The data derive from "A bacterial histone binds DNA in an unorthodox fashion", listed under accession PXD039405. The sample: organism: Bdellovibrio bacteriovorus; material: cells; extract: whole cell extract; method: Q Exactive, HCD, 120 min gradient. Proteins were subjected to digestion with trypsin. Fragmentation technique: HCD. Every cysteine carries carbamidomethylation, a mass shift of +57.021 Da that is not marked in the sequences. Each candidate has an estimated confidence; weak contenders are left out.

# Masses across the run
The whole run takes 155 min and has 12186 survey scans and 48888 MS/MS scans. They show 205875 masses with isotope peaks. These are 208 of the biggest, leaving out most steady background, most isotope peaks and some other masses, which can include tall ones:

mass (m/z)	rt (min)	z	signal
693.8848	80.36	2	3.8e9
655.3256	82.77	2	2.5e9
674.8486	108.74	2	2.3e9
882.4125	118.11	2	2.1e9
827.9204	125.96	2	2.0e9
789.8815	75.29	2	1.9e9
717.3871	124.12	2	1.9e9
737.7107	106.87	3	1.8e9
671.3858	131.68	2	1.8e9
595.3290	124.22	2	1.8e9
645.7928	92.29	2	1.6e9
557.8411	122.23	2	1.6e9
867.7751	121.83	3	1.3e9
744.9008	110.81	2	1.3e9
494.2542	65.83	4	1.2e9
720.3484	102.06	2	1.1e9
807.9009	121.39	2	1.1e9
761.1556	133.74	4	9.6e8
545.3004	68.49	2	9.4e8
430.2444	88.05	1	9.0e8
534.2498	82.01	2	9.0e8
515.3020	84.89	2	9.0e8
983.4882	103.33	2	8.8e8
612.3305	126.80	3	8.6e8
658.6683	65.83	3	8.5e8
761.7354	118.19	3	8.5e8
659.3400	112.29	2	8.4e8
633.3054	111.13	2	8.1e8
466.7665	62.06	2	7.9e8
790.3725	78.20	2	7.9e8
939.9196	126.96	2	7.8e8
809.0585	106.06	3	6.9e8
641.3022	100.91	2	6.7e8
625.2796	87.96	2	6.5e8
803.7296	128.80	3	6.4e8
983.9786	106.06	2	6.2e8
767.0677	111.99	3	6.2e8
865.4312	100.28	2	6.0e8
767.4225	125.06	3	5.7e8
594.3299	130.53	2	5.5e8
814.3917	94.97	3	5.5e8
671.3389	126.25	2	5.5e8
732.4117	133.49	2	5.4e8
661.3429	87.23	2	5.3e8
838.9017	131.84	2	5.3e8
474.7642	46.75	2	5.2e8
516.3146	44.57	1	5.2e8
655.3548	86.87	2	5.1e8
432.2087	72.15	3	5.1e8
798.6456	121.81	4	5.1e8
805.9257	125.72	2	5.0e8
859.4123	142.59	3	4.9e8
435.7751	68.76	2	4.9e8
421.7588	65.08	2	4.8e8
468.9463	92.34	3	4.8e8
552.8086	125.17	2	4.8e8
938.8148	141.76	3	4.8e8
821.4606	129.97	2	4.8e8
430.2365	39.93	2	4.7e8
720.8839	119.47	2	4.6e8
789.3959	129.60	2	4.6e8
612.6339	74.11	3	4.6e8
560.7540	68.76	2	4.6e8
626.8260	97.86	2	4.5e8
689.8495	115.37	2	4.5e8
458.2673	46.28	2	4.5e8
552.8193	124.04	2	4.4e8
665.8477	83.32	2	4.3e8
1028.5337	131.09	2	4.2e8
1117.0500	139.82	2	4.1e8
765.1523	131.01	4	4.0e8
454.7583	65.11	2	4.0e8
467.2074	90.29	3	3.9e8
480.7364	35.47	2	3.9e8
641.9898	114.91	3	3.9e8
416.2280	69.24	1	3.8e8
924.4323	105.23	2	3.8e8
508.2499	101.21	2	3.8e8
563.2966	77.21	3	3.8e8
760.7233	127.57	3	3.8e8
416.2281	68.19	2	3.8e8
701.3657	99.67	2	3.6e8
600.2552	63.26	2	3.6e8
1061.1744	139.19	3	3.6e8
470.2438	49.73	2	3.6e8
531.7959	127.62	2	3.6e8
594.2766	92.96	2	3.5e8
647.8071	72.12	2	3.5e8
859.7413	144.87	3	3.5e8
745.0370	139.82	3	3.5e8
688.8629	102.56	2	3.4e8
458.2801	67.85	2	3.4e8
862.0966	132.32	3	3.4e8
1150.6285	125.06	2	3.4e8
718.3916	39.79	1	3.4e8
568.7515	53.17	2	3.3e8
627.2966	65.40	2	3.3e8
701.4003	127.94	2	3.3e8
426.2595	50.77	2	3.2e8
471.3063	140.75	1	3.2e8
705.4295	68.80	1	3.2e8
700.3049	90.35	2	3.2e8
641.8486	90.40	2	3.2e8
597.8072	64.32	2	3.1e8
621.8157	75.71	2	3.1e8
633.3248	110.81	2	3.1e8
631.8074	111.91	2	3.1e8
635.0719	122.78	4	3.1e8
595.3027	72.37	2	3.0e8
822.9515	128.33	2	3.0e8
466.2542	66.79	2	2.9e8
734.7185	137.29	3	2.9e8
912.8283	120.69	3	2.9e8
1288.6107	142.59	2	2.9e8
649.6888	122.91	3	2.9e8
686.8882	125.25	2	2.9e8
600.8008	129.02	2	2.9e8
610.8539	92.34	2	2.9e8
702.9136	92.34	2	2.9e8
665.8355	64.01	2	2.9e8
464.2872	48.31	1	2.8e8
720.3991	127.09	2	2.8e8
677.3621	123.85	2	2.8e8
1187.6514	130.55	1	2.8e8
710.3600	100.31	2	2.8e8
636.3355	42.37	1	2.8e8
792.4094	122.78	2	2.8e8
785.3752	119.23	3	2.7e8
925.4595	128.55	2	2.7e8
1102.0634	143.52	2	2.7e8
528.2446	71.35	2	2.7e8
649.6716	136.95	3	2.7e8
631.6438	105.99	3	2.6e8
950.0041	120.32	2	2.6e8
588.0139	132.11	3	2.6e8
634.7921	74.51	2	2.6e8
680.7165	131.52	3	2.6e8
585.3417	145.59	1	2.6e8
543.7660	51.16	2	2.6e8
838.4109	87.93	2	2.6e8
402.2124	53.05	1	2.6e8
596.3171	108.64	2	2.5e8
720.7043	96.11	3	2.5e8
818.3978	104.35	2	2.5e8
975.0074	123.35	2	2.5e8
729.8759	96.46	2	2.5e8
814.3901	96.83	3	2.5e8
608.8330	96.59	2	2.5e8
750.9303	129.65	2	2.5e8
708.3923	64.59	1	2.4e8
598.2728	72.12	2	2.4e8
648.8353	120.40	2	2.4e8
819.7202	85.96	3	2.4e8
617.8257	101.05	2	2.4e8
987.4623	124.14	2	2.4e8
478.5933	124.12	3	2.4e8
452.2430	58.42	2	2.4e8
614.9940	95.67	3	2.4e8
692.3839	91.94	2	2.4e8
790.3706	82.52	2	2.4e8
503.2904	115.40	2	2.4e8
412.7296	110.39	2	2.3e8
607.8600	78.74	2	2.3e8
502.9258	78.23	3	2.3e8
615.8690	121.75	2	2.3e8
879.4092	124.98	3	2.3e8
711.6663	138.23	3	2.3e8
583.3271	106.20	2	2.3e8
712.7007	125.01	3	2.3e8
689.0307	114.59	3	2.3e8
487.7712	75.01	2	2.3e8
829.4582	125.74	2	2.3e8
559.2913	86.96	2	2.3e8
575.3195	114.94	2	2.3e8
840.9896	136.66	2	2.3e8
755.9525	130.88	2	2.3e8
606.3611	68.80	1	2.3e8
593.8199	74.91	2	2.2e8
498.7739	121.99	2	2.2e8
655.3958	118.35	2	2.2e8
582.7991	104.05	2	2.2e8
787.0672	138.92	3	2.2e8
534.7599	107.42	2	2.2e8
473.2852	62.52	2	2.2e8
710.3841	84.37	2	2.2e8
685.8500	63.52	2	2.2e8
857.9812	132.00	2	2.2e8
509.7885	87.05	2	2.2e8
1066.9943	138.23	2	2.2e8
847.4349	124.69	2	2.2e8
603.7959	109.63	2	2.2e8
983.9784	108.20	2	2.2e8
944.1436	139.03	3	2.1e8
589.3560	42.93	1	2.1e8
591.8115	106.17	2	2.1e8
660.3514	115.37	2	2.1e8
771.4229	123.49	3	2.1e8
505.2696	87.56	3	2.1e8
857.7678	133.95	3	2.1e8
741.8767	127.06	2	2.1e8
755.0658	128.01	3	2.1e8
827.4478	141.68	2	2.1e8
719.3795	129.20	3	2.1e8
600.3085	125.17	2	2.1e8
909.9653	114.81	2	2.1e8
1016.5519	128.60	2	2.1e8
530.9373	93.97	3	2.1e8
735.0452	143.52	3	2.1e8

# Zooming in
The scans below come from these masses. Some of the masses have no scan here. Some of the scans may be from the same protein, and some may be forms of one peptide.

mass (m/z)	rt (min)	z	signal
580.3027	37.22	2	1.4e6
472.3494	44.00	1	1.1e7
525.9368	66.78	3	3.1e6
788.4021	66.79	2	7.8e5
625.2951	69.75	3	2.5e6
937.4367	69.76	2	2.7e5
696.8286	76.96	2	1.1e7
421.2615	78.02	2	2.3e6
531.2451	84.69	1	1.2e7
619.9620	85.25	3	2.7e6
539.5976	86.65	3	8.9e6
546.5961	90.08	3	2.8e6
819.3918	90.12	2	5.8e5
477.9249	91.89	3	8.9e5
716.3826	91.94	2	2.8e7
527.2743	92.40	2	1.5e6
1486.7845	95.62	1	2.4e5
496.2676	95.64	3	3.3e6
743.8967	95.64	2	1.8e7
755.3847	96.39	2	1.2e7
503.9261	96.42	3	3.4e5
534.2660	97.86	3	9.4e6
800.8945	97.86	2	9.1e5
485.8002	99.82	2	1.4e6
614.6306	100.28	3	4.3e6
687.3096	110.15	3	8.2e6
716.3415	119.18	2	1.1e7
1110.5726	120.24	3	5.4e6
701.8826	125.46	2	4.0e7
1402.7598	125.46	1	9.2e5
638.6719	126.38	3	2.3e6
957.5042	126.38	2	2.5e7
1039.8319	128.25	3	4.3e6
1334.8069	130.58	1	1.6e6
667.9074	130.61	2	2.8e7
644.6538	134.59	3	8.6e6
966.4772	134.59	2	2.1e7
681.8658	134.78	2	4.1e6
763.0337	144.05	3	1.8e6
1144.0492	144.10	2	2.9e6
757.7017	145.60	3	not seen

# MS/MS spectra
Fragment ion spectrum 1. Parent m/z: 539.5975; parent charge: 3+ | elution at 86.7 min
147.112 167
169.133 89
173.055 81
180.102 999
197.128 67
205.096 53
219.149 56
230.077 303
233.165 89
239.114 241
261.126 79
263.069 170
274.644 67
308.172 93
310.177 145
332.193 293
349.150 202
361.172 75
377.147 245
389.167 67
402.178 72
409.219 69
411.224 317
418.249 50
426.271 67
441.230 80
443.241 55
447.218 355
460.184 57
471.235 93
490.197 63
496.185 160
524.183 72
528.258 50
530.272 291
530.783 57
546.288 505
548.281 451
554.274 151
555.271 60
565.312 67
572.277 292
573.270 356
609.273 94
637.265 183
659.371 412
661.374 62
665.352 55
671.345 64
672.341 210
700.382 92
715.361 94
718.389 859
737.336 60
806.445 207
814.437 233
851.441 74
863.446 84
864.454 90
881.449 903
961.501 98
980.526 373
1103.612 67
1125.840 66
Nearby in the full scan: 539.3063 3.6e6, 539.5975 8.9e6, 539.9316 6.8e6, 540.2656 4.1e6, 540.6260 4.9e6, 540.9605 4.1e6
Likeliest peptide: LM(+15.99)DGGFVYGIHTYK 0.99
Labelled peaks: 147.112 [y1], 197.128 [b2-CH4SO], 230.077 [internal DGG], 261.126 [b2], 274.644 [y4^2], 308.172 [internal GIH], 310.177 [y2], 377.147 [internal DGGF], 402.178 [internal HTY], 409.219 [internal GIHT], 411.224 [y3], 441.230 [y7^2], 471.235 [internal YGIH], 490.197 [b5], 530.272 [y4-H2O], 548.281 [y4], 573.270 [b6-CH4SO], 609.273 [a6], 637.265 [b6], 661.374 [y5], 700.382 [y6-H2O], 718.389 [y6], 863.446 [y7-H2O], 864.454 [y7-H2O isotope], 881.449 [y7], 980.526 [y8]

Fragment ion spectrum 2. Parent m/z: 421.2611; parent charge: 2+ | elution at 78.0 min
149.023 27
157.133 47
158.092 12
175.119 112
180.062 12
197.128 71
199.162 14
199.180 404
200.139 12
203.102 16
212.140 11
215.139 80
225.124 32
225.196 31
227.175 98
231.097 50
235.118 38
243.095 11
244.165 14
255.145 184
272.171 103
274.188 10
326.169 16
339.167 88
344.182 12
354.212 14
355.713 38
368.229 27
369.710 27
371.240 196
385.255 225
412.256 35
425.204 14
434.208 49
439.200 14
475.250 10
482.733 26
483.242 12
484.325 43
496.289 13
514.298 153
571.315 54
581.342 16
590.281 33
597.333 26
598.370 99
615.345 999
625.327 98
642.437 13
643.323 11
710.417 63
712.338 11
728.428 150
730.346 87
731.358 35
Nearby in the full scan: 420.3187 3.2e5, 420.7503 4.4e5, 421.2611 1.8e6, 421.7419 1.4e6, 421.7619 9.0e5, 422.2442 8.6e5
Likeliest peptide: LLTELPR 0.99
Labelled peaks: 158.092 [y1-NH3], 175.119 [y1], 197.128 [internal LT-H2O], 199.180 [a2], 203.102 [internal TE-CO], 215.139 [internal LT], 227.175 [b2], 231.097 [internal TE], 255.145 [y2-NH3], 272.171 [y2], 326.169 [internal LTE-H2O], 344.182 [internal LTE], 355.713 [y6-H2O^2], 368.229 [y3-NH3], 385.255 [y3], 412.256 [precursor-H2O^2], 496.289 [y4-H2O], 514.298 [y4], 597.333 [y5-H2O], 615.345 [y5], 710.417 [y6-H2O], 728.428 [y6]

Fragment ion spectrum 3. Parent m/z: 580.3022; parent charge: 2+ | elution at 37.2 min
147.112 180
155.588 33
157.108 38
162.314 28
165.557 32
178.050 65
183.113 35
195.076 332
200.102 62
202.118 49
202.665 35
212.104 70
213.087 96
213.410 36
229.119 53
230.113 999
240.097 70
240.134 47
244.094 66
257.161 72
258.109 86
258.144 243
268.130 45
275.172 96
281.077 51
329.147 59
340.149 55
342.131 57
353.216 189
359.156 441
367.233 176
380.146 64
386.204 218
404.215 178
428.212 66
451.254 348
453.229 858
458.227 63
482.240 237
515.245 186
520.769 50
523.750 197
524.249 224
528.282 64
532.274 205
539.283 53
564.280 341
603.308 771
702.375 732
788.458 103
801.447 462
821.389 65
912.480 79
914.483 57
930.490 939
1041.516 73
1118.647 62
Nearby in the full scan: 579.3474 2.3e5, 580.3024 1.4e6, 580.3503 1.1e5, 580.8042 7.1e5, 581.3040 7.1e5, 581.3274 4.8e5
Likeliest peptide: TQEVVAQEQK 0.99
Labelled peaks: 147.112 [y1], 200.102 [internal AQ], 202.118 [a2], 212.104 [b2-H2O], 213.087 [b2-NH3], 229.119 [internal EV], 230.113 [b2], 240.097 [internal QE-H2O], 257.161 [y2-H2O], 258.109 [internal QE], 258.144 [y2-NH3], 275.172 [y2], 329.147 [internal AQE], 342.131 [b3-NH3], 359.156 [b3], 386.204 [y3-H2O], 404.215 [y3], 428.212 [internal VAQE], 458.227 [b4], 515.245 [y4-NH3], 520.769 [y9-H2O^2], 532.274 [y4], 539.283 [b5-H2O], 603.308 [y5], 702.375 [y6], 801.447 [y7], 912.480 [y8-H2O], 930.490 [y8], 1041.516 [y9-NH3]

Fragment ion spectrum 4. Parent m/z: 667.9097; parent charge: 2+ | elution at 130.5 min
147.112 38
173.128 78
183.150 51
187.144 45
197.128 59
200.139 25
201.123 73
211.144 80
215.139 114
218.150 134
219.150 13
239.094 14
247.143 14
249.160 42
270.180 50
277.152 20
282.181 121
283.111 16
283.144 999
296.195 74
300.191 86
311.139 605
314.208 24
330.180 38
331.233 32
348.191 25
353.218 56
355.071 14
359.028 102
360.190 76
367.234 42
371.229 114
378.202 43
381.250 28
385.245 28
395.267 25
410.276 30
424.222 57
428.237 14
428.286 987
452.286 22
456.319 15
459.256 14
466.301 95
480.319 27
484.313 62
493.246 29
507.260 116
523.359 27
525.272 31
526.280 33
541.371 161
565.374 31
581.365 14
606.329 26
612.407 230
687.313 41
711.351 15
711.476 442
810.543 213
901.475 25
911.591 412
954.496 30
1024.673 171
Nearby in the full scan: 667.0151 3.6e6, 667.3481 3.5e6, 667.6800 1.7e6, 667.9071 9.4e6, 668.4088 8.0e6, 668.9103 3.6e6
Likeliest peptide: FYITVVALPLAK 0.99
Labelled peaks: 147.112 [y1], 183.150 [internal LP-CO], 187.144 [internal IT-CO], 197.128 [internal IT-H2O], 200.139 [y2-H2O], 201.123 [y2-NH3], 211.144 [internal LP], 215.139 [internal IT], 218.150 [y2], 219.150 [y2 isotope], 249.160 [internal YI-CO], 270.180 [internal VVA], 277.152 [internal YI], 282.181 [internal ALP], 283.144 [a2], 300.191 [internal TVV], 311.139 [b2], 314.208 [y3-NH3], 331.233 [y3], 360.190 [internal YIT-H2O], 371.229 [internal TVVA], 378.202 [internal YIT], 381.250 [internal VALP], 395.267 [internal ALPL], 410.276 [y4-H2O], 424.222 [b3], 428.286 [y4], 507.260 [b4-H2O], 525.272 [b4], 541.371 [y5], 606.329 [b5-H2O], 612.407 [y6], 711.476 [y7], 810.543 [y8], 911.591 [y9], 1024.673 [y10]

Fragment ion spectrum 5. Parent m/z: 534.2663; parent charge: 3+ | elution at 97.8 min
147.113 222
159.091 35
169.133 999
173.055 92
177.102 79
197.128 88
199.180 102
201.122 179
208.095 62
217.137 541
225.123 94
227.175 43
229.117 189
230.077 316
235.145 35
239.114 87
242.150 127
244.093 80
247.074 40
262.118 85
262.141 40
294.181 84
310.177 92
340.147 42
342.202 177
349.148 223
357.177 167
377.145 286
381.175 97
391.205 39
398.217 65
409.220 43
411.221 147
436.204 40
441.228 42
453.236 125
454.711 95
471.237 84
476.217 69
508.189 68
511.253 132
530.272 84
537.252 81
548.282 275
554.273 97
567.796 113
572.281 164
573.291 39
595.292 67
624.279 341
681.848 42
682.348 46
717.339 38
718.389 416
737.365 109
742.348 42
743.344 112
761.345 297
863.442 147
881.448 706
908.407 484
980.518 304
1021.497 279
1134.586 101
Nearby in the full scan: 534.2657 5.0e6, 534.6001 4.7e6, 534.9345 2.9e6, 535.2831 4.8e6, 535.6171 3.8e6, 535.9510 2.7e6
Relative to scan 1, the neutral mass is about 15.99 Da lighter. Recurring here: that scan's y1, y2, y3, y4, y6, y7, y7^2 and y8.
Likeliest peptide: LMDGGFVYGIHTYK 0.99
Labelled peaks: 147.113 [y1], 217.137 [a2], 230.077 [internal DGG], 262.118 [internal GGF], 310.177 [y2], 377.145 [internal DGGF], 409.220 [internal GIHT], 411.221 [y3], 441.228 [y7^2], 471.237 [internal YGIH], 530.272 [y4-H2O], 548.282 [y4], 718.389 [y6], 863.442 [y7-H2O], 881.448 [y7], 980.518 [y8]

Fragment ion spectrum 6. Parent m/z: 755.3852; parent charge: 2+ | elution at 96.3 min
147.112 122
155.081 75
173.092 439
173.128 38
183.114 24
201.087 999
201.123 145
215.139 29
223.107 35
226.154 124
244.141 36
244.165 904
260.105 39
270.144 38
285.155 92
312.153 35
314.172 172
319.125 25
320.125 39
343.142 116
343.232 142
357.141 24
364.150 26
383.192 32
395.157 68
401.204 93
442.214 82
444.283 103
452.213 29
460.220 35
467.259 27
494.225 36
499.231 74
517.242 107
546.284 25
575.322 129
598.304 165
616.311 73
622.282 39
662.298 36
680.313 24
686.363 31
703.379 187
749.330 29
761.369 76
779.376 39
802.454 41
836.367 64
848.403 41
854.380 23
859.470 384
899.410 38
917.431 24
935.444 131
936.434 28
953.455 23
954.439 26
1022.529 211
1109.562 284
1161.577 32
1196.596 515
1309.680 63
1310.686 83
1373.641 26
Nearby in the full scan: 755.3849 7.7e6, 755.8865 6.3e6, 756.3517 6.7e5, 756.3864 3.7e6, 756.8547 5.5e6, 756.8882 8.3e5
Likeliest peptide: AEISSYGVQMTVPK 0.99
Labelled peaks: 147.112 [y1], 173.092 [a2], 173.128 [internal IS-CO], 183.114 [internal IS-H2O], 201.087 [b2], 201.123 [internal IS], 226.154 [y2-H2O], 244.165 [y2], 260.105 [internal QM], 285.155 [internal GVQ], 314.172 [b3], 343.232 [y3], 383.192 [b4-H2O], 395.157 [internal SSYG], 401.204 [b4], 444.283 [y4], 460.220 [internal VQMT], 546.284 [y10-H2O^2], 575.322 [y5], 703.379 [y6], 802.454 [y7], 859.470 [y8], 917.431 [b9-H2O], 935.444 [b9], 1022.529 [y9], 1109.562 [y10], 1196.596 [y11], 1309.680 [y12], 1310.686 [y12 isotope]

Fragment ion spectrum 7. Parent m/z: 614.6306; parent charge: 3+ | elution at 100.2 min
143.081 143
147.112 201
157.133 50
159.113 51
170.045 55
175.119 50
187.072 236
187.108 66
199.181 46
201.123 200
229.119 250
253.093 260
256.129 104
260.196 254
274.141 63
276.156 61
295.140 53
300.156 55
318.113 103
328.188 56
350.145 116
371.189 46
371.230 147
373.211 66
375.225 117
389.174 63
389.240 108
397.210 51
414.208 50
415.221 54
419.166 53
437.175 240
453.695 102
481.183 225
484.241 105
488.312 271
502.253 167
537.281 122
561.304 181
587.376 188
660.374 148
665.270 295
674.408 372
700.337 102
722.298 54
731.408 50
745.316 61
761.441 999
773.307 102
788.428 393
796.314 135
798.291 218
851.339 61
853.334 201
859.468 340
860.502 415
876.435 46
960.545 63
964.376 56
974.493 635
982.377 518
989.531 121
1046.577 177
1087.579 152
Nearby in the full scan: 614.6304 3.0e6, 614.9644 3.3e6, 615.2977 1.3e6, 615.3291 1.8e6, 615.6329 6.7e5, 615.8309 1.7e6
Likeliest peptide: SPHDPMMGEVSSVVEIK 0.99
Labelled peaks: 147.112 [y1], 159.113 [internal VS-CO], 187.072 [internal GE], 187.108 [internal VS], 201.123 [internal EV-CO], 229.119 [internal EV], 253.093 [internal HD], 256.129 [internal VSS-H2O], 260.196 [y2], 274.141 [internal VSS], 318.113 [internal MGE], 328.188 [internal VVE], 350.145 [internal PHD], 371.230 [y3-H2O], 373.211 [internal VSSV], 389.240 [y3], 415.221 [internal SVVE], 419.166 [b4-H2O], 437.175 [b4], 481.183 [internal HDPM], 488.312 [y4], 587.376 [y5], 665.270 [b6], 674.408 [y6], 761.441 [y7], 796.314 [b7], 853.334 [b8], 860.502 [y8], 964.376 [b9-H2O], 982.377 [b9], 1046.577 [y10]
Apparently also in the isolation window: AALDAGAVWVEK, charge 2, m/z 615.33; its peaks: 143.081 [b2], 276.156 [y2], 375.225 [y3], 561.304 [y4], 660.374 [y5], 731.408 [y6], 788.428 [y7], 859.468 [y8], 974.493 [y9], 1087.579 [y10]

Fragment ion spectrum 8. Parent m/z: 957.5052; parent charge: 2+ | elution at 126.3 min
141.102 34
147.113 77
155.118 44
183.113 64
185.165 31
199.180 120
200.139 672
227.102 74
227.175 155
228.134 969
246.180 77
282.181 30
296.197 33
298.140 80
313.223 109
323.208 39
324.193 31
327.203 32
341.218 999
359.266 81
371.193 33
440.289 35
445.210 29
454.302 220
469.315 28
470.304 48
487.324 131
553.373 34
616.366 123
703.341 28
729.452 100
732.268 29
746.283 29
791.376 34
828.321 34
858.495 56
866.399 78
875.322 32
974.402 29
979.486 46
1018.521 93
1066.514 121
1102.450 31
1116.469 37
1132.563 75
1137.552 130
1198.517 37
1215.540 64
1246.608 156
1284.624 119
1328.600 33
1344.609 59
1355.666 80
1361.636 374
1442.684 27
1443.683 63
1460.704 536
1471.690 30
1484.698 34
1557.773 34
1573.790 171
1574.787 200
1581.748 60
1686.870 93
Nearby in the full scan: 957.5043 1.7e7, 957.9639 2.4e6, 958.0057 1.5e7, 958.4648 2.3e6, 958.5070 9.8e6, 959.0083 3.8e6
Likeliest peptide: NILIVDNNCELEQLVK 0.99
Labelled peaks: 147.113 [y1], 199.180 [internal IL-CO], 200.139 [a2], 227.175 [internal IL], 228.134 [b2], 246.180 [y2], 313.223 [a3], 323.208 [b3-H2O], 324.193 [b3-NH3], 341.218 [b3], 359.266 [y3], 371.193 [internal LEQ], 454.302 [b4], 469.315 [y4-H2O], 487.324 [y4], 553.373 [b5], 616.366 [y5], 729.452 [y6], 858.495 [y7], 1018.521 [y8], 1132.563 [y9], 1246.608 [y10], 1344.609 [y11-NH3], 1361.636 [y11], 1442.684 [y12-H2O], 1443.683 [y12-NH3], 1460.704 [y12], 1573.790 [y13], 1574.787 [y13 isotope], 1686.870 [y14]

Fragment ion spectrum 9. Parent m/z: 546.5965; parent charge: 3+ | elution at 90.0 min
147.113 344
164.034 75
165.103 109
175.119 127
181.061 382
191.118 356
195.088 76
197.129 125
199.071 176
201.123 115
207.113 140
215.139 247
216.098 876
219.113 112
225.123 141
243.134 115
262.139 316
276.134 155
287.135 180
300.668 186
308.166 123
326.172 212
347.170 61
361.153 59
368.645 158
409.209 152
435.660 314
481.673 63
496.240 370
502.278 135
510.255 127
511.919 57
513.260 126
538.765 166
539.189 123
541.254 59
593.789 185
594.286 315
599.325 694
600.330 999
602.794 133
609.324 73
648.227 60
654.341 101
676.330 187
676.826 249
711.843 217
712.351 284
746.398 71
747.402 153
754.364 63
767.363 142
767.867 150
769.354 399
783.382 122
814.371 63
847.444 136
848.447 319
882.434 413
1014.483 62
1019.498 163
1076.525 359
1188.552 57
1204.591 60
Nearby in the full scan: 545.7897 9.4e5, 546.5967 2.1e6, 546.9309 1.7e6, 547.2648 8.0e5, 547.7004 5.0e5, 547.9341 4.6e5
Likeliest peptide: SQAFQGHLCISFDK 0.99
Labelled peaks: 147.113 [y1], 191.118 [internal AF-CO], 195.088 [internal GH], 199.071 [b2-NH3], 201.123 [internal IS], 216.098 [b2], 219.113 [internal AF], 262.139 [y2], 276.134 [internal FQ], 287.135 [b3], 347.170 [internal QAF], 361.153 [internal CIS], 409.209 [y3], 496.240 [y4], 510.255 [y8^2], 538.765 [y9^2], 593.789 [y10-H2O^2], 594.286 [y10-NH3^2], 602.794 [y10^2], 609.324 [y5], 676.330 [y11^2], 676.826 [y11^2 isotope], 711.843 [y12^2], 712.351 [y12^2 isotope], 767.363 [y13-NH3^2], 767.867 [y13-NH3^2 isotope], 769.354 [y6], 882.434 [y7], 1019.498 [y8], 1076.525 [y9], 1204.591 [y10]

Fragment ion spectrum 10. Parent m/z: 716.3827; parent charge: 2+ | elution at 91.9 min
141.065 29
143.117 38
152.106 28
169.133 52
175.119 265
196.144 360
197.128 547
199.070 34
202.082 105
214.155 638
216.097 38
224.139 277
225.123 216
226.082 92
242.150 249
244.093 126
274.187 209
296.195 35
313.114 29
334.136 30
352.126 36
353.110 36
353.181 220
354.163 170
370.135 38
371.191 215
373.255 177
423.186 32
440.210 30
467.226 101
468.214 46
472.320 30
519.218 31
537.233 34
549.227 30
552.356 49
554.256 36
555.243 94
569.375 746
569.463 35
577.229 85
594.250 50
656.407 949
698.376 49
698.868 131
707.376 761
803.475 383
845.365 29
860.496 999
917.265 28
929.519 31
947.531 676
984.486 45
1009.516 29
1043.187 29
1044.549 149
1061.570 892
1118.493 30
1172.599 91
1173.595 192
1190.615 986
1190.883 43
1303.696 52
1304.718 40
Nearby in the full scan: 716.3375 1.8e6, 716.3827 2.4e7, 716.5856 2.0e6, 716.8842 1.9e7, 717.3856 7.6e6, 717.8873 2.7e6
Likeliest peptide: QLENSGFSPVVVR 0.99
Labelled peaks: 169.133 [internal PV-CO], 175.119 [y1], 197.128 [internal PV], 202.082 [internal NS], 214.155 [a2], 216.097 [internal EN-CO], 224.139 [b2-H2O], 225.123 [b2-NH3], 226.082 [internal EN-H2O], 242.150 [b2], 244.093 [internal EN], 274.187 [y2], 296.195 [internal PVV], 353.181 [b3-H2O], 354.163 [b3-NH3], 371.191 [b3], 373.255 [y3], 467.226 [b4-H2O], 472.320 [y4], 554.256 [b5-H2O], 555.243 [b5-NH3], 569.375 [y5], 656.407 [y6], 707.376 [precursor-H2O^2], 803.475 [y7], 860.496 [y8], 929.519 [y9-H2O], 947.531 [y9], 1044.549 [y10-NH3], 1061.570 [y10], 1172.599 [y11-H2O], 1173.595 [y11-NH3], 1190.615 [y11], 1303.696 [y12]

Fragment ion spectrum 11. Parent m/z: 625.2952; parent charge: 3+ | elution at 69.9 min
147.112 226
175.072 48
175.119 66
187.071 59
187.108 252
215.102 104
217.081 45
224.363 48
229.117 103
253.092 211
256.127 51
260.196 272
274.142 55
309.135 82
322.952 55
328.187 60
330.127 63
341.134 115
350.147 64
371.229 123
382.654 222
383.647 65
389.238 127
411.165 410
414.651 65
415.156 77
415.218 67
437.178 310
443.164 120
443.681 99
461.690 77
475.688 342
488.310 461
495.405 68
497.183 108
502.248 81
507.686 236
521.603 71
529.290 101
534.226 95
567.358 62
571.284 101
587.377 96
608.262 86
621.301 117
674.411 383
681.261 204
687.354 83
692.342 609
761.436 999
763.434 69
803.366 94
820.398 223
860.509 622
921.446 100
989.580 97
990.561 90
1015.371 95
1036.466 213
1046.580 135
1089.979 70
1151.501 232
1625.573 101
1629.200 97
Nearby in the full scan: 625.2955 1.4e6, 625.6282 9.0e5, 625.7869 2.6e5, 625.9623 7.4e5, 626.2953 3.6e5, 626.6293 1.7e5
Compared with scan 7, the neutral mass is about 31.99 Da heavier. The peaks in common include scan 7's y2, y3, y4, y5, y6, y7, y8 and y10.
Likeliest peptide: SPHDPM(+15.99)M(+15.99)GEVSSVVEIK 0.99
Labelled peaks: 147.112 [y1], 175.072 [internal SS], 187.071 [internal GE], 187.108 [internal VS], 229.117 [internal EV], 253.092 [internal HD], 260.196 [y2], 328.187 [internal VVE], 341.134 [b6^2], 350.147 [internal PHD], 371.229 [y3-H2O], 389.238 [y3], 414.651 [b7^2], 415.218 [internal SVVE], 437.178 [b4], 443.164 [b8^2], 488.310 [y4], 497.183 [internal HDPM(+15.99)], 507.686 [b9^2], 534.226 [b5], 587.377 [y5], 674.411 [y6], 681.261 [b6], 761.436 [y7], 860.509 [y8], 1046.580 [y10]
Apparently also in the isolation window: VDDTQAMDLSR, charge 2, m/z 625.79; its peaks: 175.119 [y1], 215.102 [b2], 330.127 [b3], 621.301 [y5], 820.398 [y7], 921.446 [y8], 1036.466 [y9], 1151.501 [y10]

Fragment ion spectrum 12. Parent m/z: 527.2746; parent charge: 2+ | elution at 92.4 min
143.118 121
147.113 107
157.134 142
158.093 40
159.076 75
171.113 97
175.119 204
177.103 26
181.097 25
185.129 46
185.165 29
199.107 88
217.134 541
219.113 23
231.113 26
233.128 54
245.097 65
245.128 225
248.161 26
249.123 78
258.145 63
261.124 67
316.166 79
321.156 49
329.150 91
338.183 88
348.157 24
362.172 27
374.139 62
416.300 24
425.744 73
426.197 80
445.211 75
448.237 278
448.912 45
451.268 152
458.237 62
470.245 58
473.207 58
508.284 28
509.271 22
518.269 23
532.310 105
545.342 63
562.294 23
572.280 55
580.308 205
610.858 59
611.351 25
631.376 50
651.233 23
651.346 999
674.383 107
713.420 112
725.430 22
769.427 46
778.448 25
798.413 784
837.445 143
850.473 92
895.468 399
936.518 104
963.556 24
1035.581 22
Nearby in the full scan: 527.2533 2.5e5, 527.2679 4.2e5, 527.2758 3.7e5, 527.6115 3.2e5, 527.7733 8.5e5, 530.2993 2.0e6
Likeliest peptide: GTPFAEIYR 0.99
Labelled peaks: 158.093 [y1-NH3], 159.076 [b2], 171.113 [internal TP-CO], 175.119 [y1], 181.097 [internal TP-H2O], 199.107 [internal TP], 217.134 [internal PF-CO], 219.113 [internal FA], 245.128 [internal PF], 316.166 [internal PFA], 321.156 [y2-NH3], 338.183 [y2], 348.157 [internal FAE], 445.211 [internal PFAE], 448.237 [y7^2], 451.268 [y3], 518.269 [precursor-H2O^2], 562.294 [y4-H2O], 580.308 [y4], 651.346 [y5], 798.413 [y6], 895.468 [y7]

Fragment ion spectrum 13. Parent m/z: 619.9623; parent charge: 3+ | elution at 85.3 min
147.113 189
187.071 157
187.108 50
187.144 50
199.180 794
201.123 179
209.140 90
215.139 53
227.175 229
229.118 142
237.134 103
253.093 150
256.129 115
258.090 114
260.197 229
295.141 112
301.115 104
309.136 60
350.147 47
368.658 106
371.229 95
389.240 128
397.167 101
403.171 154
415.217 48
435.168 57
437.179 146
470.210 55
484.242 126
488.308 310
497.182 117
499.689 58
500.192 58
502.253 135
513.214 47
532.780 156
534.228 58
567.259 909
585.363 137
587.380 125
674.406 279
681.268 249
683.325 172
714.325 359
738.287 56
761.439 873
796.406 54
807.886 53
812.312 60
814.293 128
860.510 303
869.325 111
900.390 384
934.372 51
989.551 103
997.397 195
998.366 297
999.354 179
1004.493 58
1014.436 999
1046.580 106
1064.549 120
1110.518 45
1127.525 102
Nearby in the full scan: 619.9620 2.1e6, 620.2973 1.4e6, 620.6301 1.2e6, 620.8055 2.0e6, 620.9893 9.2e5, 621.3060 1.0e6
Relative to scan 11, this peptide measures about 16.00 Da lighter. The peaks in common include that scan's y2, y3, y4, y5, y6, y7, y8 and y10. Shifted by that mass, divided by the ion's charge: scan 11's b8^2 to 435.168, b9^2 to 499.689.
Likeliest peptide: SPHDPM(+15.99)MGEVSSVVEIK 0.95; or SPHDPMM(+15.99)GEVSSVVEIK 0.05
The doubt is over which residue is modified.
Labelled peaks (top candidate): 147.113 [y1], 260.197 [y2], 350.147 [internal PHD], 371.229 [y3-H2O], 389.240 [y3], 415.217 [internal SVVE], 435.168 [b8^2], 437.179 [b4], 488.308 [y4], 497.182 [internal HDPM(+15.99)], 499.689 [b9^2], 500.192 [b9^2 isotope], 534.228 [b5], 587.380 [y5], 674.406 [y6], 681.268 [b6], 761.439 [y7], 812.312 [b7], 860.510 [y8], 869.325 [b8], 934.372 [b9-CH4SO], 989.551 [y9], 998.366 [b9], 1046.580 [y10]

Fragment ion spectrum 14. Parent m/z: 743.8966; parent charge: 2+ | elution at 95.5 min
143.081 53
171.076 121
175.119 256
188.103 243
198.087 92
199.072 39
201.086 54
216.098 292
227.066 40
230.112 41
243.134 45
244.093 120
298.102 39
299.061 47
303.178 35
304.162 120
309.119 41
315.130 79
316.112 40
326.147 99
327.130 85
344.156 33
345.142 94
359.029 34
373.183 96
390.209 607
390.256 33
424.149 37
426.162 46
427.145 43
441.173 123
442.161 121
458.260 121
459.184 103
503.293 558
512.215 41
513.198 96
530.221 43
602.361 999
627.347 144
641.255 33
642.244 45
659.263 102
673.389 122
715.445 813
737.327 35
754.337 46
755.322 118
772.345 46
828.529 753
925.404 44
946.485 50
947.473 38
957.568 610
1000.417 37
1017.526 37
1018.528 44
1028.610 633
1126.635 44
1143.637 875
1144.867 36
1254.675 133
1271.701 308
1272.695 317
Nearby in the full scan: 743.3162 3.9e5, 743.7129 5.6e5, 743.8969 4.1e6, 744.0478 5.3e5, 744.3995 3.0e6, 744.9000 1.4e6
Likeliest peptide: NTQDAELIVISQR 0.99
Labelled peaks: 175.119 [y1], 188.103 [a2], 198.087 [b2-H2O], 199.072 [b2-NH3], 201.086 [internal AE], 216.098 [b2], 230.112 [internal TQ], 243.134 [internal EL], 244.093 [internal QD], 298.102 [internal DAE-H2O], 303.178 [y2], 315.130 [internal QDA], 316.112 [internal DAE], 326.147 [b3-H2O], 327.130 [b3-NH3], 344.156 [b3], 345.142 [internal TQD], 373.183 [y3-NH3], 390.209 [y3], 441.173 [b4-H2O], 442.161 [b4-NH3], 459.184 [b4], 503.293 [y4], 513.198 [b5-NH3], 530.221 [b5], 602.361 [y5], 627.347 [y11-H2O^2], 641.255 [b6-H2O], 659.263 [b6], 715.445 [y6], 754.337 [b7-H2O], 755.322 [b7-NH3], 772.345 [b7], 828.529 [y7], 957.568 [y8], 1028.610 [y9], 1143.637 [y10], 1254.675 [y11-NH3], 1271.701 [y11], 1272.695 [y11 isotope]

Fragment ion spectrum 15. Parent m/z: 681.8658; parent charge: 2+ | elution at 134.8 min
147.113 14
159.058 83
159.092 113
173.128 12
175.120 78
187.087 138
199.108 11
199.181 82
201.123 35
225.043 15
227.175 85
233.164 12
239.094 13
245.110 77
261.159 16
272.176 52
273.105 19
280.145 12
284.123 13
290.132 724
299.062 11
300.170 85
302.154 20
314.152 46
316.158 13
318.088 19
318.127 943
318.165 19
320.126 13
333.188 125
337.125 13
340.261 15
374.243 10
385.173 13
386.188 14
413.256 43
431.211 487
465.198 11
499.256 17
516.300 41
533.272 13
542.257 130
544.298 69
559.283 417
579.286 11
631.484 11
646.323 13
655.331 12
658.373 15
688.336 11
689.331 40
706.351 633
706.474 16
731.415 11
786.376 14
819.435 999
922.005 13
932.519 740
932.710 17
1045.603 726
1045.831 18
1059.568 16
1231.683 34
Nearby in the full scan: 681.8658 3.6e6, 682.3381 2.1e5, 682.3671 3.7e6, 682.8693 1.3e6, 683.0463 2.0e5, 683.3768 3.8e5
Likeliest peptide: MWLIIFPEGTR 0.99
Labelled peaks: 159.092 [imm W], 175.120 [y1], 199.181 [internal LI-CO], 227.175 [internal LI], 233.164 [internal IF-CO], 261.159 [internal IF], 272.176 [internal WL-CO], 280.145 [y5^2], 284.123 [internal PEG], 290.132 [a2], 300.170 [internal WL], 316.158 [y3-NH3], 318.127 [b2], 333.188 [y3], 340.261 [internal LII], 374.243 [internal IIF], 385.173 [internal PEGT], 413.256 [internal WLI], 431.211 [b3], 516.300 [a4], 542.257 [y5-NH3], 544.298 [b4], 559.283 [y5], 688.336 [y6-H2O], 689.331 [y6-NH3], 706.351 [y6], 819.435 [y7], 932.519 [y8], 1045.603 [y9], 1231.683 [y10]

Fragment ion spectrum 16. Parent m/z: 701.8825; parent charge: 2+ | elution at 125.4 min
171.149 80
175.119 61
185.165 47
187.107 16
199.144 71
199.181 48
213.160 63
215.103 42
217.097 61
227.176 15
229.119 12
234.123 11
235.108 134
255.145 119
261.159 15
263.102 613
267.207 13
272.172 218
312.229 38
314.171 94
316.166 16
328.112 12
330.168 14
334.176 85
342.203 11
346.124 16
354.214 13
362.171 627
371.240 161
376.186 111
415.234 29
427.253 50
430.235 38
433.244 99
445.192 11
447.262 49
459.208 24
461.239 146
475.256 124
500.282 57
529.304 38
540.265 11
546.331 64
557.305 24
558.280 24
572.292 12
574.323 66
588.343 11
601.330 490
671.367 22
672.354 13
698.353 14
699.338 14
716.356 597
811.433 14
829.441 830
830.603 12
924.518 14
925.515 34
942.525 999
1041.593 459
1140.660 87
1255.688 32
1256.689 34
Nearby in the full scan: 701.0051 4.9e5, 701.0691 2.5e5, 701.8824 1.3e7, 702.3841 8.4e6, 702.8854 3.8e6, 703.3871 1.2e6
Likeliest peptide: FDVVLIDTEVPR 0.99
Labelled peaks: 171.149 [internal VV-CO], 175.119 [y1], 185.165 [internal VL-CO], 187.107 [internal DV-CO], 199.144 [internal VV], 199.181 [internal LI-CO], 213.160 [internal VL], 215.103 [internal DV], 227.176 [internal LI], 229.119 [internal ID], 235.108 [a2], 255.145 [y2-NH3], 263.102 [b2], 272.172 [y2], 312.229 [internal VVL], 314.171 [internal DVV], 328.112 [internal DTE-H2O], 330.168 [internal IDT], 334.176 [a3], 342.203 [internal LID], 346.124 [internal DTE], 354.214 [y3-NH3], 362.171 [b3], 371.240 [y3], 427.253 [internal DVVL], 433.244 [a4], 445.192 [internal DTEV], 459.208 [internal IDTE], 461.239 [b4], 500.282 [y4], 546.331 [a5], 574.323 [b5], 601.330 [y5], 716.356 [y6], 811.433 [y7-H2O], 829.441 [y7], 924.518 [y8-H2O], 942.525 [y8], 1041.593 [y9], 1140.660 [y10], 1255.688 [y11], 1256.689 [y11 isotope]

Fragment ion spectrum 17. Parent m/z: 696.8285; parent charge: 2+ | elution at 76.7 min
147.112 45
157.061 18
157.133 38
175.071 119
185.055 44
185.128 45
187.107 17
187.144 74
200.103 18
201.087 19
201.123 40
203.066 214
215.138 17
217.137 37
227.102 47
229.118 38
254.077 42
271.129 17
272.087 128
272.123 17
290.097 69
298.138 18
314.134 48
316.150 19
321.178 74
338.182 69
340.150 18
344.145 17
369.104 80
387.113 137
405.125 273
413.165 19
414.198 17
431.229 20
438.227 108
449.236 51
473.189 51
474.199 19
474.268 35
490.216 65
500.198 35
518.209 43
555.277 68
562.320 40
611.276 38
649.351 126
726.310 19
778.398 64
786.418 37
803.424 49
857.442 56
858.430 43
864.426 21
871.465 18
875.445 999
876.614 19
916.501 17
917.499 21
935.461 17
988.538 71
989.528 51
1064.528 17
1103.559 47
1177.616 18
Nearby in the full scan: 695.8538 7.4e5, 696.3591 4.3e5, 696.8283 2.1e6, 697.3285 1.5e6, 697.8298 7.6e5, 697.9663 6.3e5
Likeliest peptide: DSSDLPESLQSSK 0.99
Labelled peaks: 147.112 [y1], 175.071 [a2], 185.055 [b2-H2O], 201.123 [internal SL], 203.066 [b2], 227.102 [internal PE], 229.118 [internal DL], 272.087 [b3-H2O], 290.097 [b3], 298.138 [internal SDL-H2O], 314.134 [internal PES], 316.150 [internal SDL], 321.178 [y3], 387.113 [b4-H2O], 405.125 [b4], 431.229 [y4-H2O], 438.227 [y8^2], 449.236 [y4], 490.216 [a5], 500.198 [b5-H2O], 518.209 [b5], 555.277 [internal PESLQ], 562.320 [y5], 649.351 [y6], 778.398 [y7], 857.442 [y8-H2O], 858.430 [y8-NH3], 875.445 [y8], 988.538 [y9], 1103.559 [y10]

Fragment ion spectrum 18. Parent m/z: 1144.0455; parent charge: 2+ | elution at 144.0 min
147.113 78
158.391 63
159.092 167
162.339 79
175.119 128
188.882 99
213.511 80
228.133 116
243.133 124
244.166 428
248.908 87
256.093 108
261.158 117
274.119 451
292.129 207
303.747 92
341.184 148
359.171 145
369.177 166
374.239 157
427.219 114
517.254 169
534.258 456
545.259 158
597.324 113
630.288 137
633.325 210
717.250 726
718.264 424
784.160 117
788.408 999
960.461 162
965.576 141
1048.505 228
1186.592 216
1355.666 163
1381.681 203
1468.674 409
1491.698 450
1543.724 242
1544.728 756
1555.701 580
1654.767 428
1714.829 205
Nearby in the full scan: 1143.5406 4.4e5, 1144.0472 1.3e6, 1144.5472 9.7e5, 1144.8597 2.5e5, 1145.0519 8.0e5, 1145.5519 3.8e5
Likeliest peptide: GSFLEVVSSMLM(+15.99)EEQTELNK 0.65; or GSFLEVVSSM(+15.99)LMEEQTELNK 0.25
The doubt is over which residue is modified.
Labelled peaks (top candidate): 147.113 [y1], 261.158 [y2], 274.119 [b3-H2O], 292.129 [b3], 374.239 [y3], 534.258 [b5], 633.325 [b6], 1186.592 [y10-CH4SO], 1468.674 [y12], 1491.698 [y13-CH4SO], 1555.701 [b14], 1654.767 [y14]

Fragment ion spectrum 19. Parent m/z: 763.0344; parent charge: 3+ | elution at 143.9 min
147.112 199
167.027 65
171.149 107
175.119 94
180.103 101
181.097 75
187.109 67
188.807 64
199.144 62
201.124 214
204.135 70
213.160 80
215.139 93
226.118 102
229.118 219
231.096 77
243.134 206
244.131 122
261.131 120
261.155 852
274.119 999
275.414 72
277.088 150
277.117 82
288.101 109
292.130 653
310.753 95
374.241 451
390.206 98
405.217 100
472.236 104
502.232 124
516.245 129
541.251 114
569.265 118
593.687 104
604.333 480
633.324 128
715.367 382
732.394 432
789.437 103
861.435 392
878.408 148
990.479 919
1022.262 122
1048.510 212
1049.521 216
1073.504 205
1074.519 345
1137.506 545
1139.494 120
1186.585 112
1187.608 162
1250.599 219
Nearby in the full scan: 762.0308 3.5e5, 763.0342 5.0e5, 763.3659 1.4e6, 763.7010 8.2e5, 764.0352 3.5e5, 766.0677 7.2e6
Likeliest peptide: GSFLEVVSSMLM(+15.99)EEQTELNK 0.99
Labelled peaks: 147.112 [y1], 171.149 [internal VV-CO], 187.109 [internal VS], 199.144 [internal VV], 201.124 [internal EV-CO], 215.139 [internal LE-CO], 229.118 [internal EV], 243.134 [internal LE], 244.131 [y2-NH3], 261.155 [y2], 274.119 [b3-H2O], 277.088 [internal M(+15.99)E], 292.130 [b3], 374.241 [y3], 390.206 [internal FLE], 405.217 [b4], 516.245 [b5-H2O], 569.265 [y9^2], 604.333 [y5], 633.324 [b6], 715.367 [y6-NH3], 732.394 [b7], 861.435 [y7], 990.479 [y8], 1137.506 [y9], 1250.599 [y10]

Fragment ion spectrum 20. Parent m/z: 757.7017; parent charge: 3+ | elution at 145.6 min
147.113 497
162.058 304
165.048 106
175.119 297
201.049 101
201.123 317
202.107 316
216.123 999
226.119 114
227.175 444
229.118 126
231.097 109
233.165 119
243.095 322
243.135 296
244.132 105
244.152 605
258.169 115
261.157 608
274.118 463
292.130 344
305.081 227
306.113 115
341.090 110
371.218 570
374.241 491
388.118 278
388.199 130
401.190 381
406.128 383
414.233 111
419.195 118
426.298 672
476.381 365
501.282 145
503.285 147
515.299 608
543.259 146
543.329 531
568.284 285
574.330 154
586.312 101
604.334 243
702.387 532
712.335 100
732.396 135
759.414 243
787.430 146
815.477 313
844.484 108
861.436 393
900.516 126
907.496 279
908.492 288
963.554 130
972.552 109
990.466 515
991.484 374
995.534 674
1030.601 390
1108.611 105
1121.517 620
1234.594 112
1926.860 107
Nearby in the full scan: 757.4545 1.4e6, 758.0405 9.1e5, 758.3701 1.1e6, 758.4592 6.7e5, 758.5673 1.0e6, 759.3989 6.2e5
Against scan 19, this peptide measures about 16.00 Da lighter. Recurring here: that scan's b3, b7, y1, y2, y3, y5, y7 and y8. Moved by the same mass: scan 19's y9 to 1121.517, y10 to 1234.594.
Likeliest peptide: GSFLEVVSSMLMEEQTELNK 0.99
Labelled peaks: 147.113 [y1], 244.132 [y2-NH3], 261.157 [y2], 274.118 [b3-H2O], 292.130 [b3], 306.113 [internal SSM], 374.241 [y3], 419.195 [internal SSML], 503.285 [y4], 604.334 [y5], 732.396 [b7], 861.436 [y7], 990.466 [y8], 1121.517 [y9], 1234.594 [y10]

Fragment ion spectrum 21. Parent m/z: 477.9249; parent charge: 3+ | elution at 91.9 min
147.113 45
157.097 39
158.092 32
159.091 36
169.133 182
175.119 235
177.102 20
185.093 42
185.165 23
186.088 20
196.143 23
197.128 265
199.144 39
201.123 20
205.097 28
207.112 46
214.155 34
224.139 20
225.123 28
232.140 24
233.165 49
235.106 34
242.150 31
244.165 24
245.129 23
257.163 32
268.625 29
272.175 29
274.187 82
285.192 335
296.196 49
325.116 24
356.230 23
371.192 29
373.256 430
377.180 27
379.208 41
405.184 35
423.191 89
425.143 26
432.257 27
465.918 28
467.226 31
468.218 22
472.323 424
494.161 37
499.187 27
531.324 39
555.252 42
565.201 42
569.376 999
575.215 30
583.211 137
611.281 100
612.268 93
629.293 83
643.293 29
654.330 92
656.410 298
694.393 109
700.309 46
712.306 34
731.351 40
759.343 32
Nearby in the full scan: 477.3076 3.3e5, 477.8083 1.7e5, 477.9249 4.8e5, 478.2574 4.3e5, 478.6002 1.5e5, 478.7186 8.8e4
The same neutral mass as scan 10, in a different charge state and at about the same time. Recurring here: that scan's b2, b3, y1, y2, y3, y4, y5 and y6.
Likeliest peptide: QLENSGFSPVVVR 0.99
Labelled peaks: 157.097 [internal SP-CO], 158.092 [y1-NH3], 169.133 [internal PV-CO], 175.119 [y1], 177.102 [internal GF-CO], 185.093 [internal SP], 197.128 [internal PV], 199.144 [internal VV], 205.097 [internal GF], 207.112 [internal FS-CO], 214.155 [a2], 224.139 [b2-H2O], 225.123 [b2-NH3], 235.106 [internal FS], 242.150 [b2], 257.163 [y2-NH3], 274.187 [y2], 285.192 [y5^2], 296.196 [internal PVV], 356.230 [y3-NH3], 371.192 [b3], 373.256 [y3], 467.226 [b4-H2O], 472.323 [y4], 569.376 [y5], 611.281 [b6-H2O], 629.293 [b6], 656.410 [y6]

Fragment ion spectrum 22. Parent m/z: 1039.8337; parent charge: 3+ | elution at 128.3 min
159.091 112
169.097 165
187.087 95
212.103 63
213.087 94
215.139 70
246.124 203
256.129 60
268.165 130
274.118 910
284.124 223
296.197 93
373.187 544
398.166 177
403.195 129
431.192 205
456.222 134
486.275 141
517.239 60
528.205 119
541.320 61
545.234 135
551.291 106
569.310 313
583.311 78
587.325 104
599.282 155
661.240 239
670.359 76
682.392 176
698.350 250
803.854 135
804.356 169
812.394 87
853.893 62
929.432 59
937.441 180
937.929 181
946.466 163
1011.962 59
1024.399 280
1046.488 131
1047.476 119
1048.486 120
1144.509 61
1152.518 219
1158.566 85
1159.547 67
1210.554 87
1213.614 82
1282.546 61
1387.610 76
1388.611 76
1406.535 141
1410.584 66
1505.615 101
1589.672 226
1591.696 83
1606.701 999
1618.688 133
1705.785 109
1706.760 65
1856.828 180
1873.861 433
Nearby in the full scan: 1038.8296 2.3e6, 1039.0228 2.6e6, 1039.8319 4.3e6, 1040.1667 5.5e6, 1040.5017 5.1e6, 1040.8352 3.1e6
Likeliest peptide: SWVLTINPDAFPAVPVEEKPHEPDNDSN 0.90
Labelled peaks: 159.091 [imm W], 169.097 [internal PA], 212.103 [internal NP], 213.087 [internal PD], 215.139 [internal LT], 246.124 [a2], 268.165 [internal PAV], 274.118 [b2], 284.124 [internal PDA], 296.197 [internal VPV], 373.187 [b3], 398.166 [internal NPDA], 431.192 [internal PDAF], 486.275 [b4], 569.310 [b5-H2O], 583.311 [internal PVEEK], 587.325 [b5], 599.282 [internal PDAFPA], 661.240 [y6], 682.392 [b6-H2O], 803.854 [y14^2], 804.356 [y14^2 isotope], 937.441 [y17^2], 1024.399 [y9], 1046.488 [y19^2], 1152.518 [y21^2], 1410.584 [y12], 1589.672 [y14-NH3], 1606.701 [y14], 1705.785 [y15], 1856.828 [y17-NH3], 1873.861 [y17]

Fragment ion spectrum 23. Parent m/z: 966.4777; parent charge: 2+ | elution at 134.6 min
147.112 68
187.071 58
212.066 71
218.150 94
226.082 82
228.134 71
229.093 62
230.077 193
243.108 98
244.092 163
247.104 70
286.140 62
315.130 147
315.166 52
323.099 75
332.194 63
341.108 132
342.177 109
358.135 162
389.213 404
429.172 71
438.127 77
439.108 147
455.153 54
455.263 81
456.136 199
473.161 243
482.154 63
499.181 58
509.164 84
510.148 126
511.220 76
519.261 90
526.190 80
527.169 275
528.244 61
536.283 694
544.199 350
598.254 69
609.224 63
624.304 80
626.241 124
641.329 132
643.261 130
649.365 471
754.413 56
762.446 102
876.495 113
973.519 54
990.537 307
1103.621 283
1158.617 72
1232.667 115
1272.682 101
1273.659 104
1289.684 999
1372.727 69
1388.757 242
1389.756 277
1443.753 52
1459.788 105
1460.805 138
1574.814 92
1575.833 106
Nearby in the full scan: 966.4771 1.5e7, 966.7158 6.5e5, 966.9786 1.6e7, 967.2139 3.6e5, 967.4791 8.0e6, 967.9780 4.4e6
Likeliest peptide: DNQDAVGEINNIIFGNAK 0.99
Labelled peaks: 147.112 [y1], 187.071 [internal DA], 212.066 [b2-H2O], 218.150 [y2], 228.134 [internal IN], 229.093 [internal NN], 230.077 [b2], 243.108 [internal NQ], 244.092 [internal QD], 286.140 [internal DAV], 315.130 [internal QDA], 315.166 [y3-NH3], 332.194 [y3], 341.108 [b3-NH3], 342.177 [internal INN], 358.135 [b3], 389.213 [y4], 429.172 [internal NQDA], 455.153 [b4-H2O], 455.263 [internal INNI], 456.136 [b4-NH3], 473.161 [b4], 519.261 [y5-NH3], 526.190 [b5-H2O], 527.169 [b5-NH3], 536.283 [y5], 544.199 [b5], 626.241 [b6-NH3], 643.261 [b6], 649.365 [y6], 762.446 [y7], 876.495 [y8], 973.519 [y9-NH3], 990.537 [y9], 1103.621 [y10], 1232.667 [y11], 1289.684 [y12], 1388.757 [y13], 1389.756 [y13 isotope], 1459.788 [y14], 1574.814 [y15]

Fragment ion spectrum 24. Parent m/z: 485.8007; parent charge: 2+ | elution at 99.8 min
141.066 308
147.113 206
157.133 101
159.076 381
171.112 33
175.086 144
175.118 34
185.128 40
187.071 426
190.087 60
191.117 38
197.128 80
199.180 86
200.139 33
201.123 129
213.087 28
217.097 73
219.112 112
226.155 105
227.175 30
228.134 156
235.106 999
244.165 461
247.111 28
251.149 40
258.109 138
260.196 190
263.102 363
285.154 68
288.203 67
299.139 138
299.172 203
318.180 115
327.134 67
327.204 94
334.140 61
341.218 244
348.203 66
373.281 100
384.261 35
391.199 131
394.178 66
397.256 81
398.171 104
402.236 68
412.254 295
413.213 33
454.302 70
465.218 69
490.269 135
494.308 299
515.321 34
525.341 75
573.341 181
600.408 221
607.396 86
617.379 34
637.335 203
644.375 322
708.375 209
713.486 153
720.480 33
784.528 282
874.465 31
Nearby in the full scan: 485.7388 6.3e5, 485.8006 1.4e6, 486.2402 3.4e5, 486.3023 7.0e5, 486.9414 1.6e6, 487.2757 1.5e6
Likeliest peptide: GEAINLILK 0.99
Labelled peaks: 147.113 [y1], 159.076 [a2], 187.071 [b2], 258.109 [b3], 260.196 [y2], 299.172 [internal AIN], 341.218 [internal INL], 373.281 [y3], 412.254 [internal AINL], 454.302 [internal INLI], 600.408 [y5], 713.486 [y6], 784.528 [y7]

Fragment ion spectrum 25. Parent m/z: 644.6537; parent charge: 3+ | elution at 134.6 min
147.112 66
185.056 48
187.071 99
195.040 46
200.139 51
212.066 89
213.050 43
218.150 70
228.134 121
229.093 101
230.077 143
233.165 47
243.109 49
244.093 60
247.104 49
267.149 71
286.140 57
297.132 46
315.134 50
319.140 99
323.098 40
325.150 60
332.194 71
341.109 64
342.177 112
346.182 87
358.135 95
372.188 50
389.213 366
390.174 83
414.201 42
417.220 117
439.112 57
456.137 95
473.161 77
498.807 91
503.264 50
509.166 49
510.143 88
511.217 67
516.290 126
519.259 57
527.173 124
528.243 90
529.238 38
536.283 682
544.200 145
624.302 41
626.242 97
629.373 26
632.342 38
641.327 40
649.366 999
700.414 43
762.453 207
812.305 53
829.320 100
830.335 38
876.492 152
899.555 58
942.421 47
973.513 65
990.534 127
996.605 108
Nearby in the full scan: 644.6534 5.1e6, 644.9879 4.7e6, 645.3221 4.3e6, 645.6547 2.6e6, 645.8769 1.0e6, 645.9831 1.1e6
The same neutral mass as scan 23, in a different charge state and at about the same time. The peaks in common include scan 23's y2, y3, y4, y5, y6, y7, y8 and y9.
Likeliest peptide: DNQDAVGEINNIIFGNAK 0.99
Labelled peaks: 147.112 [y1], 187.071 [internal DA], 200.139 [y2-H2O], 212.066 [b2-H2O], 213.050 [b2-NH3], 218.150 [y2], 228.134 [internal IN], 229.093 [internal NN], 230.077 [b2], 243.109 [internal NQ], 244.093 [internal QD], 286.140 [internal DAV], 319.140 [internal FGN], 332.194 [y3], 341.109 [b3-NH3], 342.177 [internal INN], 358.135 [b3], 372.188 [y4-NH3], 389.213 [y4], 390.174 [internal FGNA], 414.201 [internal QDAV], 456.137 [b4-NH3], 473.161 [b4], 519.259 [y5-NH3], 527.173 [b5-NH3], 536.283 [y5], 544.200 [b5], 626.242 [b6-NH3], 632.342 [y6-NH3], 649.366 [y6], 762.453 [y7], 812.305 [b8-NH3], 876.492 [y8], 942.421 [b9], 973.513 [y9-NH3], 990.534 [y9]

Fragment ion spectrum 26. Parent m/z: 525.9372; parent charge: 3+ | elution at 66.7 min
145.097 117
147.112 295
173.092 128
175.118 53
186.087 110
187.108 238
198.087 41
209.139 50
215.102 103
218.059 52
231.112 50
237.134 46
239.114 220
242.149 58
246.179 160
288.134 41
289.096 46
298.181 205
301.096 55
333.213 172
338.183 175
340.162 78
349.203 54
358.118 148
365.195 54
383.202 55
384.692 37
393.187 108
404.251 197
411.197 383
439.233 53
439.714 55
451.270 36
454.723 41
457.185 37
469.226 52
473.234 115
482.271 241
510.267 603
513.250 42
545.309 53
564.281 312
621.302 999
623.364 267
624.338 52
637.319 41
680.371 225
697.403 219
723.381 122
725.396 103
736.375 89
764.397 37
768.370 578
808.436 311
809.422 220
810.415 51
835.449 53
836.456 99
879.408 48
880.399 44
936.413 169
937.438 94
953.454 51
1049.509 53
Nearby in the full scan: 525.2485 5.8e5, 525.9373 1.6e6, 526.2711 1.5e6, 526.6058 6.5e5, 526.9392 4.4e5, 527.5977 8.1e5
Likeliest peptide: ATTHVLGQFGCASVK 0.99
Labelled peaks: 145.097 [a2], 147.112 [y1], 173.092 [b2], 186.087 [internal GQ], 187.108 [internal SV], 209.139 [internal HV-CO], 218.059 [internal GC], 237.134 [internal HV], 239.114 [internal TH], 246.179 [y2], 289.096 [internal GCA], 333.213 [y3], 338.183 [internal THV], 340.162 [internal TTH], 383.202 [a4], 384.692 [y7^2], 393.187 [b4-H2O], 404.251 [y4], 411.197 [b4], 439.233 [internal TTHV], 439.714 [y8-H2O^2], 451.270 [internal THVL], 482.271 [a5], 510.267 [b5], 564.281 [y5], 621.302 [y6], 680.371 [b7], 768.370 [y7], 808.436 [b8], 879.408 [y8-NH3], 936.413 [y9-NH3], 953.454 [y9], 1049.509 [y10-NH3]

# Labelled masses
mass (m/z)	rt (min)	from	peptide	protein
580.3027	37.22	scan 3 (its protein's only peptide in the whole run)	TQEVVAQEQK	wzzB (rests on one peptide)
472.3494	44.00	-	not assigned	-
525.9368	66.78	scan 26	ATTHVLGQFGCASVK	Putative transcriptional regulator (Q6MIQ0)
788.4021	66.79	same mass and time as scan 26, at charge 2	ATTHVLGQFGCASVK	Putative transcriptional regulator (Q6MIQ0)
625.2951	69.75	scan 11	SPHDPM(+15.99)M(+15.99)GEVSSVVEIK	Putative transcriptional regulator (Q6MIQ0)
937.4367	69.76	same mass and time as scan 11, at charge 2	SPHDPM(+15.99)M(+15.99)GEVSSVVEIK	Putative transcriptional regulator (Q6MIQ0)
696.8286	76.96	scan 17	DSSDLPESLQSSK	Putative transcriptional regulator (Q6MIQ0)
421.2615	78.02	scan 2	LLTELPR	Acyltransferase family protein (Q6MJ88)
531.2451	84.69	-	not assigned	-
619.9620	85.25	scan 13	SPHDPM(+15.99)MGEVSSVVEIK (site uncertain)	Putative transcriptional regulator (Q6MIQ0)
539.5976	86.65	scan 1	LM(+15.99)DGGFVYGIHTYK	Putative transcriptional regulator (Q6MIQ0)
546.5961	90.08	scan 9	SQAFQGHLCISFDK	Putative transcriptional regulator (Q6MIQ0)
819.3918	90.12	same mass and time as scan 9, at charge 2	SQAFQGHLCISFDK	Putative transcriptional regulator (Q6MIQ0)
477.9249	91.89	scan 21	QLENSGFSPVVVR	Putative transcriptional regulator (Q6MIQ0)
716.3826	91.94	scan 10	QLENSGFSPVVVR	Putative transcriptional regulator (Q6MIQ0)
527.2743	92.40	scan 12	GTPFAEIYR	Acyltransferase family protein (Q6MJ88)
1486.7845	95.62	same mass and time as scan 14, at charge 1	NTQDAELIVISQR	Putative transcriptional regulator (Q6MIQ0)
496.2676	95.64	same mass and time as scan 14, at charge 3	NTQDAELIVISQR	Putative transcriptional regulator (Q6MIQ0)
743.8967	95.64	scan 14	NTQDAELIVISQR	Putative transcriptional regulator (Q6MIQ0)
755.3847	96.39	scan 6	AEISSYGVQMTVPK	Putative transcriptional regulator (Q6MIQ0)
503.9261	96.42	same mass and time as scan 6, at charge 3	AEISSYGVQMTVPK	Putative transcriptional regulator (Q6MIQ0)
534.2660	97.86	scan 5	LMDGGFVYGIHTYK	Putative transcriptional regulator (Q6MIQ0)
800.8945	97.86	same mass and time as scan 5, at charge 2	LMDGGFVYGIHTYK	Putative transcriptional regulator (Q6MIQ0)
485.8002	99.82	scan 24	GEAINLILK	Acyltransferase family protein (Q6MJ88)
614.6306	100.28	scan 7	SPHDPMMGEVSSVVEIK	Putative transcriptional regulator (Q6MIQ0)
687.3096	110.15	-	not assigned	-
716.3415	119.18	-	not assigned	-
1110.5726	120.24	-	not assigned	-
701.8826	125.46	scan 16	FDVVLIDTEVPR	Putative transcriptional regulator (Q6MIQ0)
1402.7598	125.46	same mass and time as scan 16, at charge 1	FDVVLIDTEVPR	Putative transcriptional regulator (Q6MIQ0)
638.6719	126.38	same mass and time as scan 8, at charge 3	NILIVDNNCELEQLVK	Putative transcriptional regulator (Q6MIQ0)
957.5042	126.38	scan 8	NILIVDNNCELEQLVK	Putative transcriptional regulator (Q6MIQ0)
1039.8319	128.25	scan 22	SWVLTINPDAFPAVPVEEKPHEPDNDSN	Acyltransferase family protein (Q6MJ88)
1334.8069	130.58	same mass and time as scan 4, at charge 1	FYITVVALPLAK	Putative transcriptional regulator (Q6MIQ0)
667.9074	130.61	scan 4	FYITVVALPLAK	Putative transcriptional regulator (Q6MIQ0)
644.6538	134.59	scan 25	DNQDAVGEINNIIFGNAK	Putative transcriptional regulator (Q6MIQ0)
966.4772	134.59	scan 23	DNQDAVGEINNIIFGNAK	Putative transcriptional regulator (Q6MIQ0)
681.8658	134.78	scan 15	MWLIIFPEGTR	Acyltransferase family protein (Q6MJ88)
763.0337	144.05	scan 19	GSFLEVVSSMLM(+15.99)EEQTELNK	Putative transcriptional regulator (Q6MIQ0)
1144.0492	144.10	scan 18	GSFLEVVSSMLM(+15.99)EEQTELNK (site uncertain)	Putative transcriptional regulator (Q6MIQ0)
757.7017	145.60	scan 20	GSFLEVVSSMLMEEQTELNK	Putative transcriptional regulator (Q6MIQ0)

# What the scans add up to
- Scans 1, 4, 5, 6, 7, 8, 9, 10, 11, 13, 14, 16, 17, 18, 19, 20, 21, 23, 25 and 26: 13 peptides of Putative transcriptional regulator (Bd3101, Q6MIQ0). These scans cover residues 14-29, 35-47, 63-114, 167-181, 189-271 and 300-311 of its 313 residues.
- Scans 2, 12, 15, 22 and 24: 5 peptides of Acyltransferase family protein (Bd2895, Q6MJ88). These scans cover residues 58-66, 133-159 and 229-256 of its 256 residues.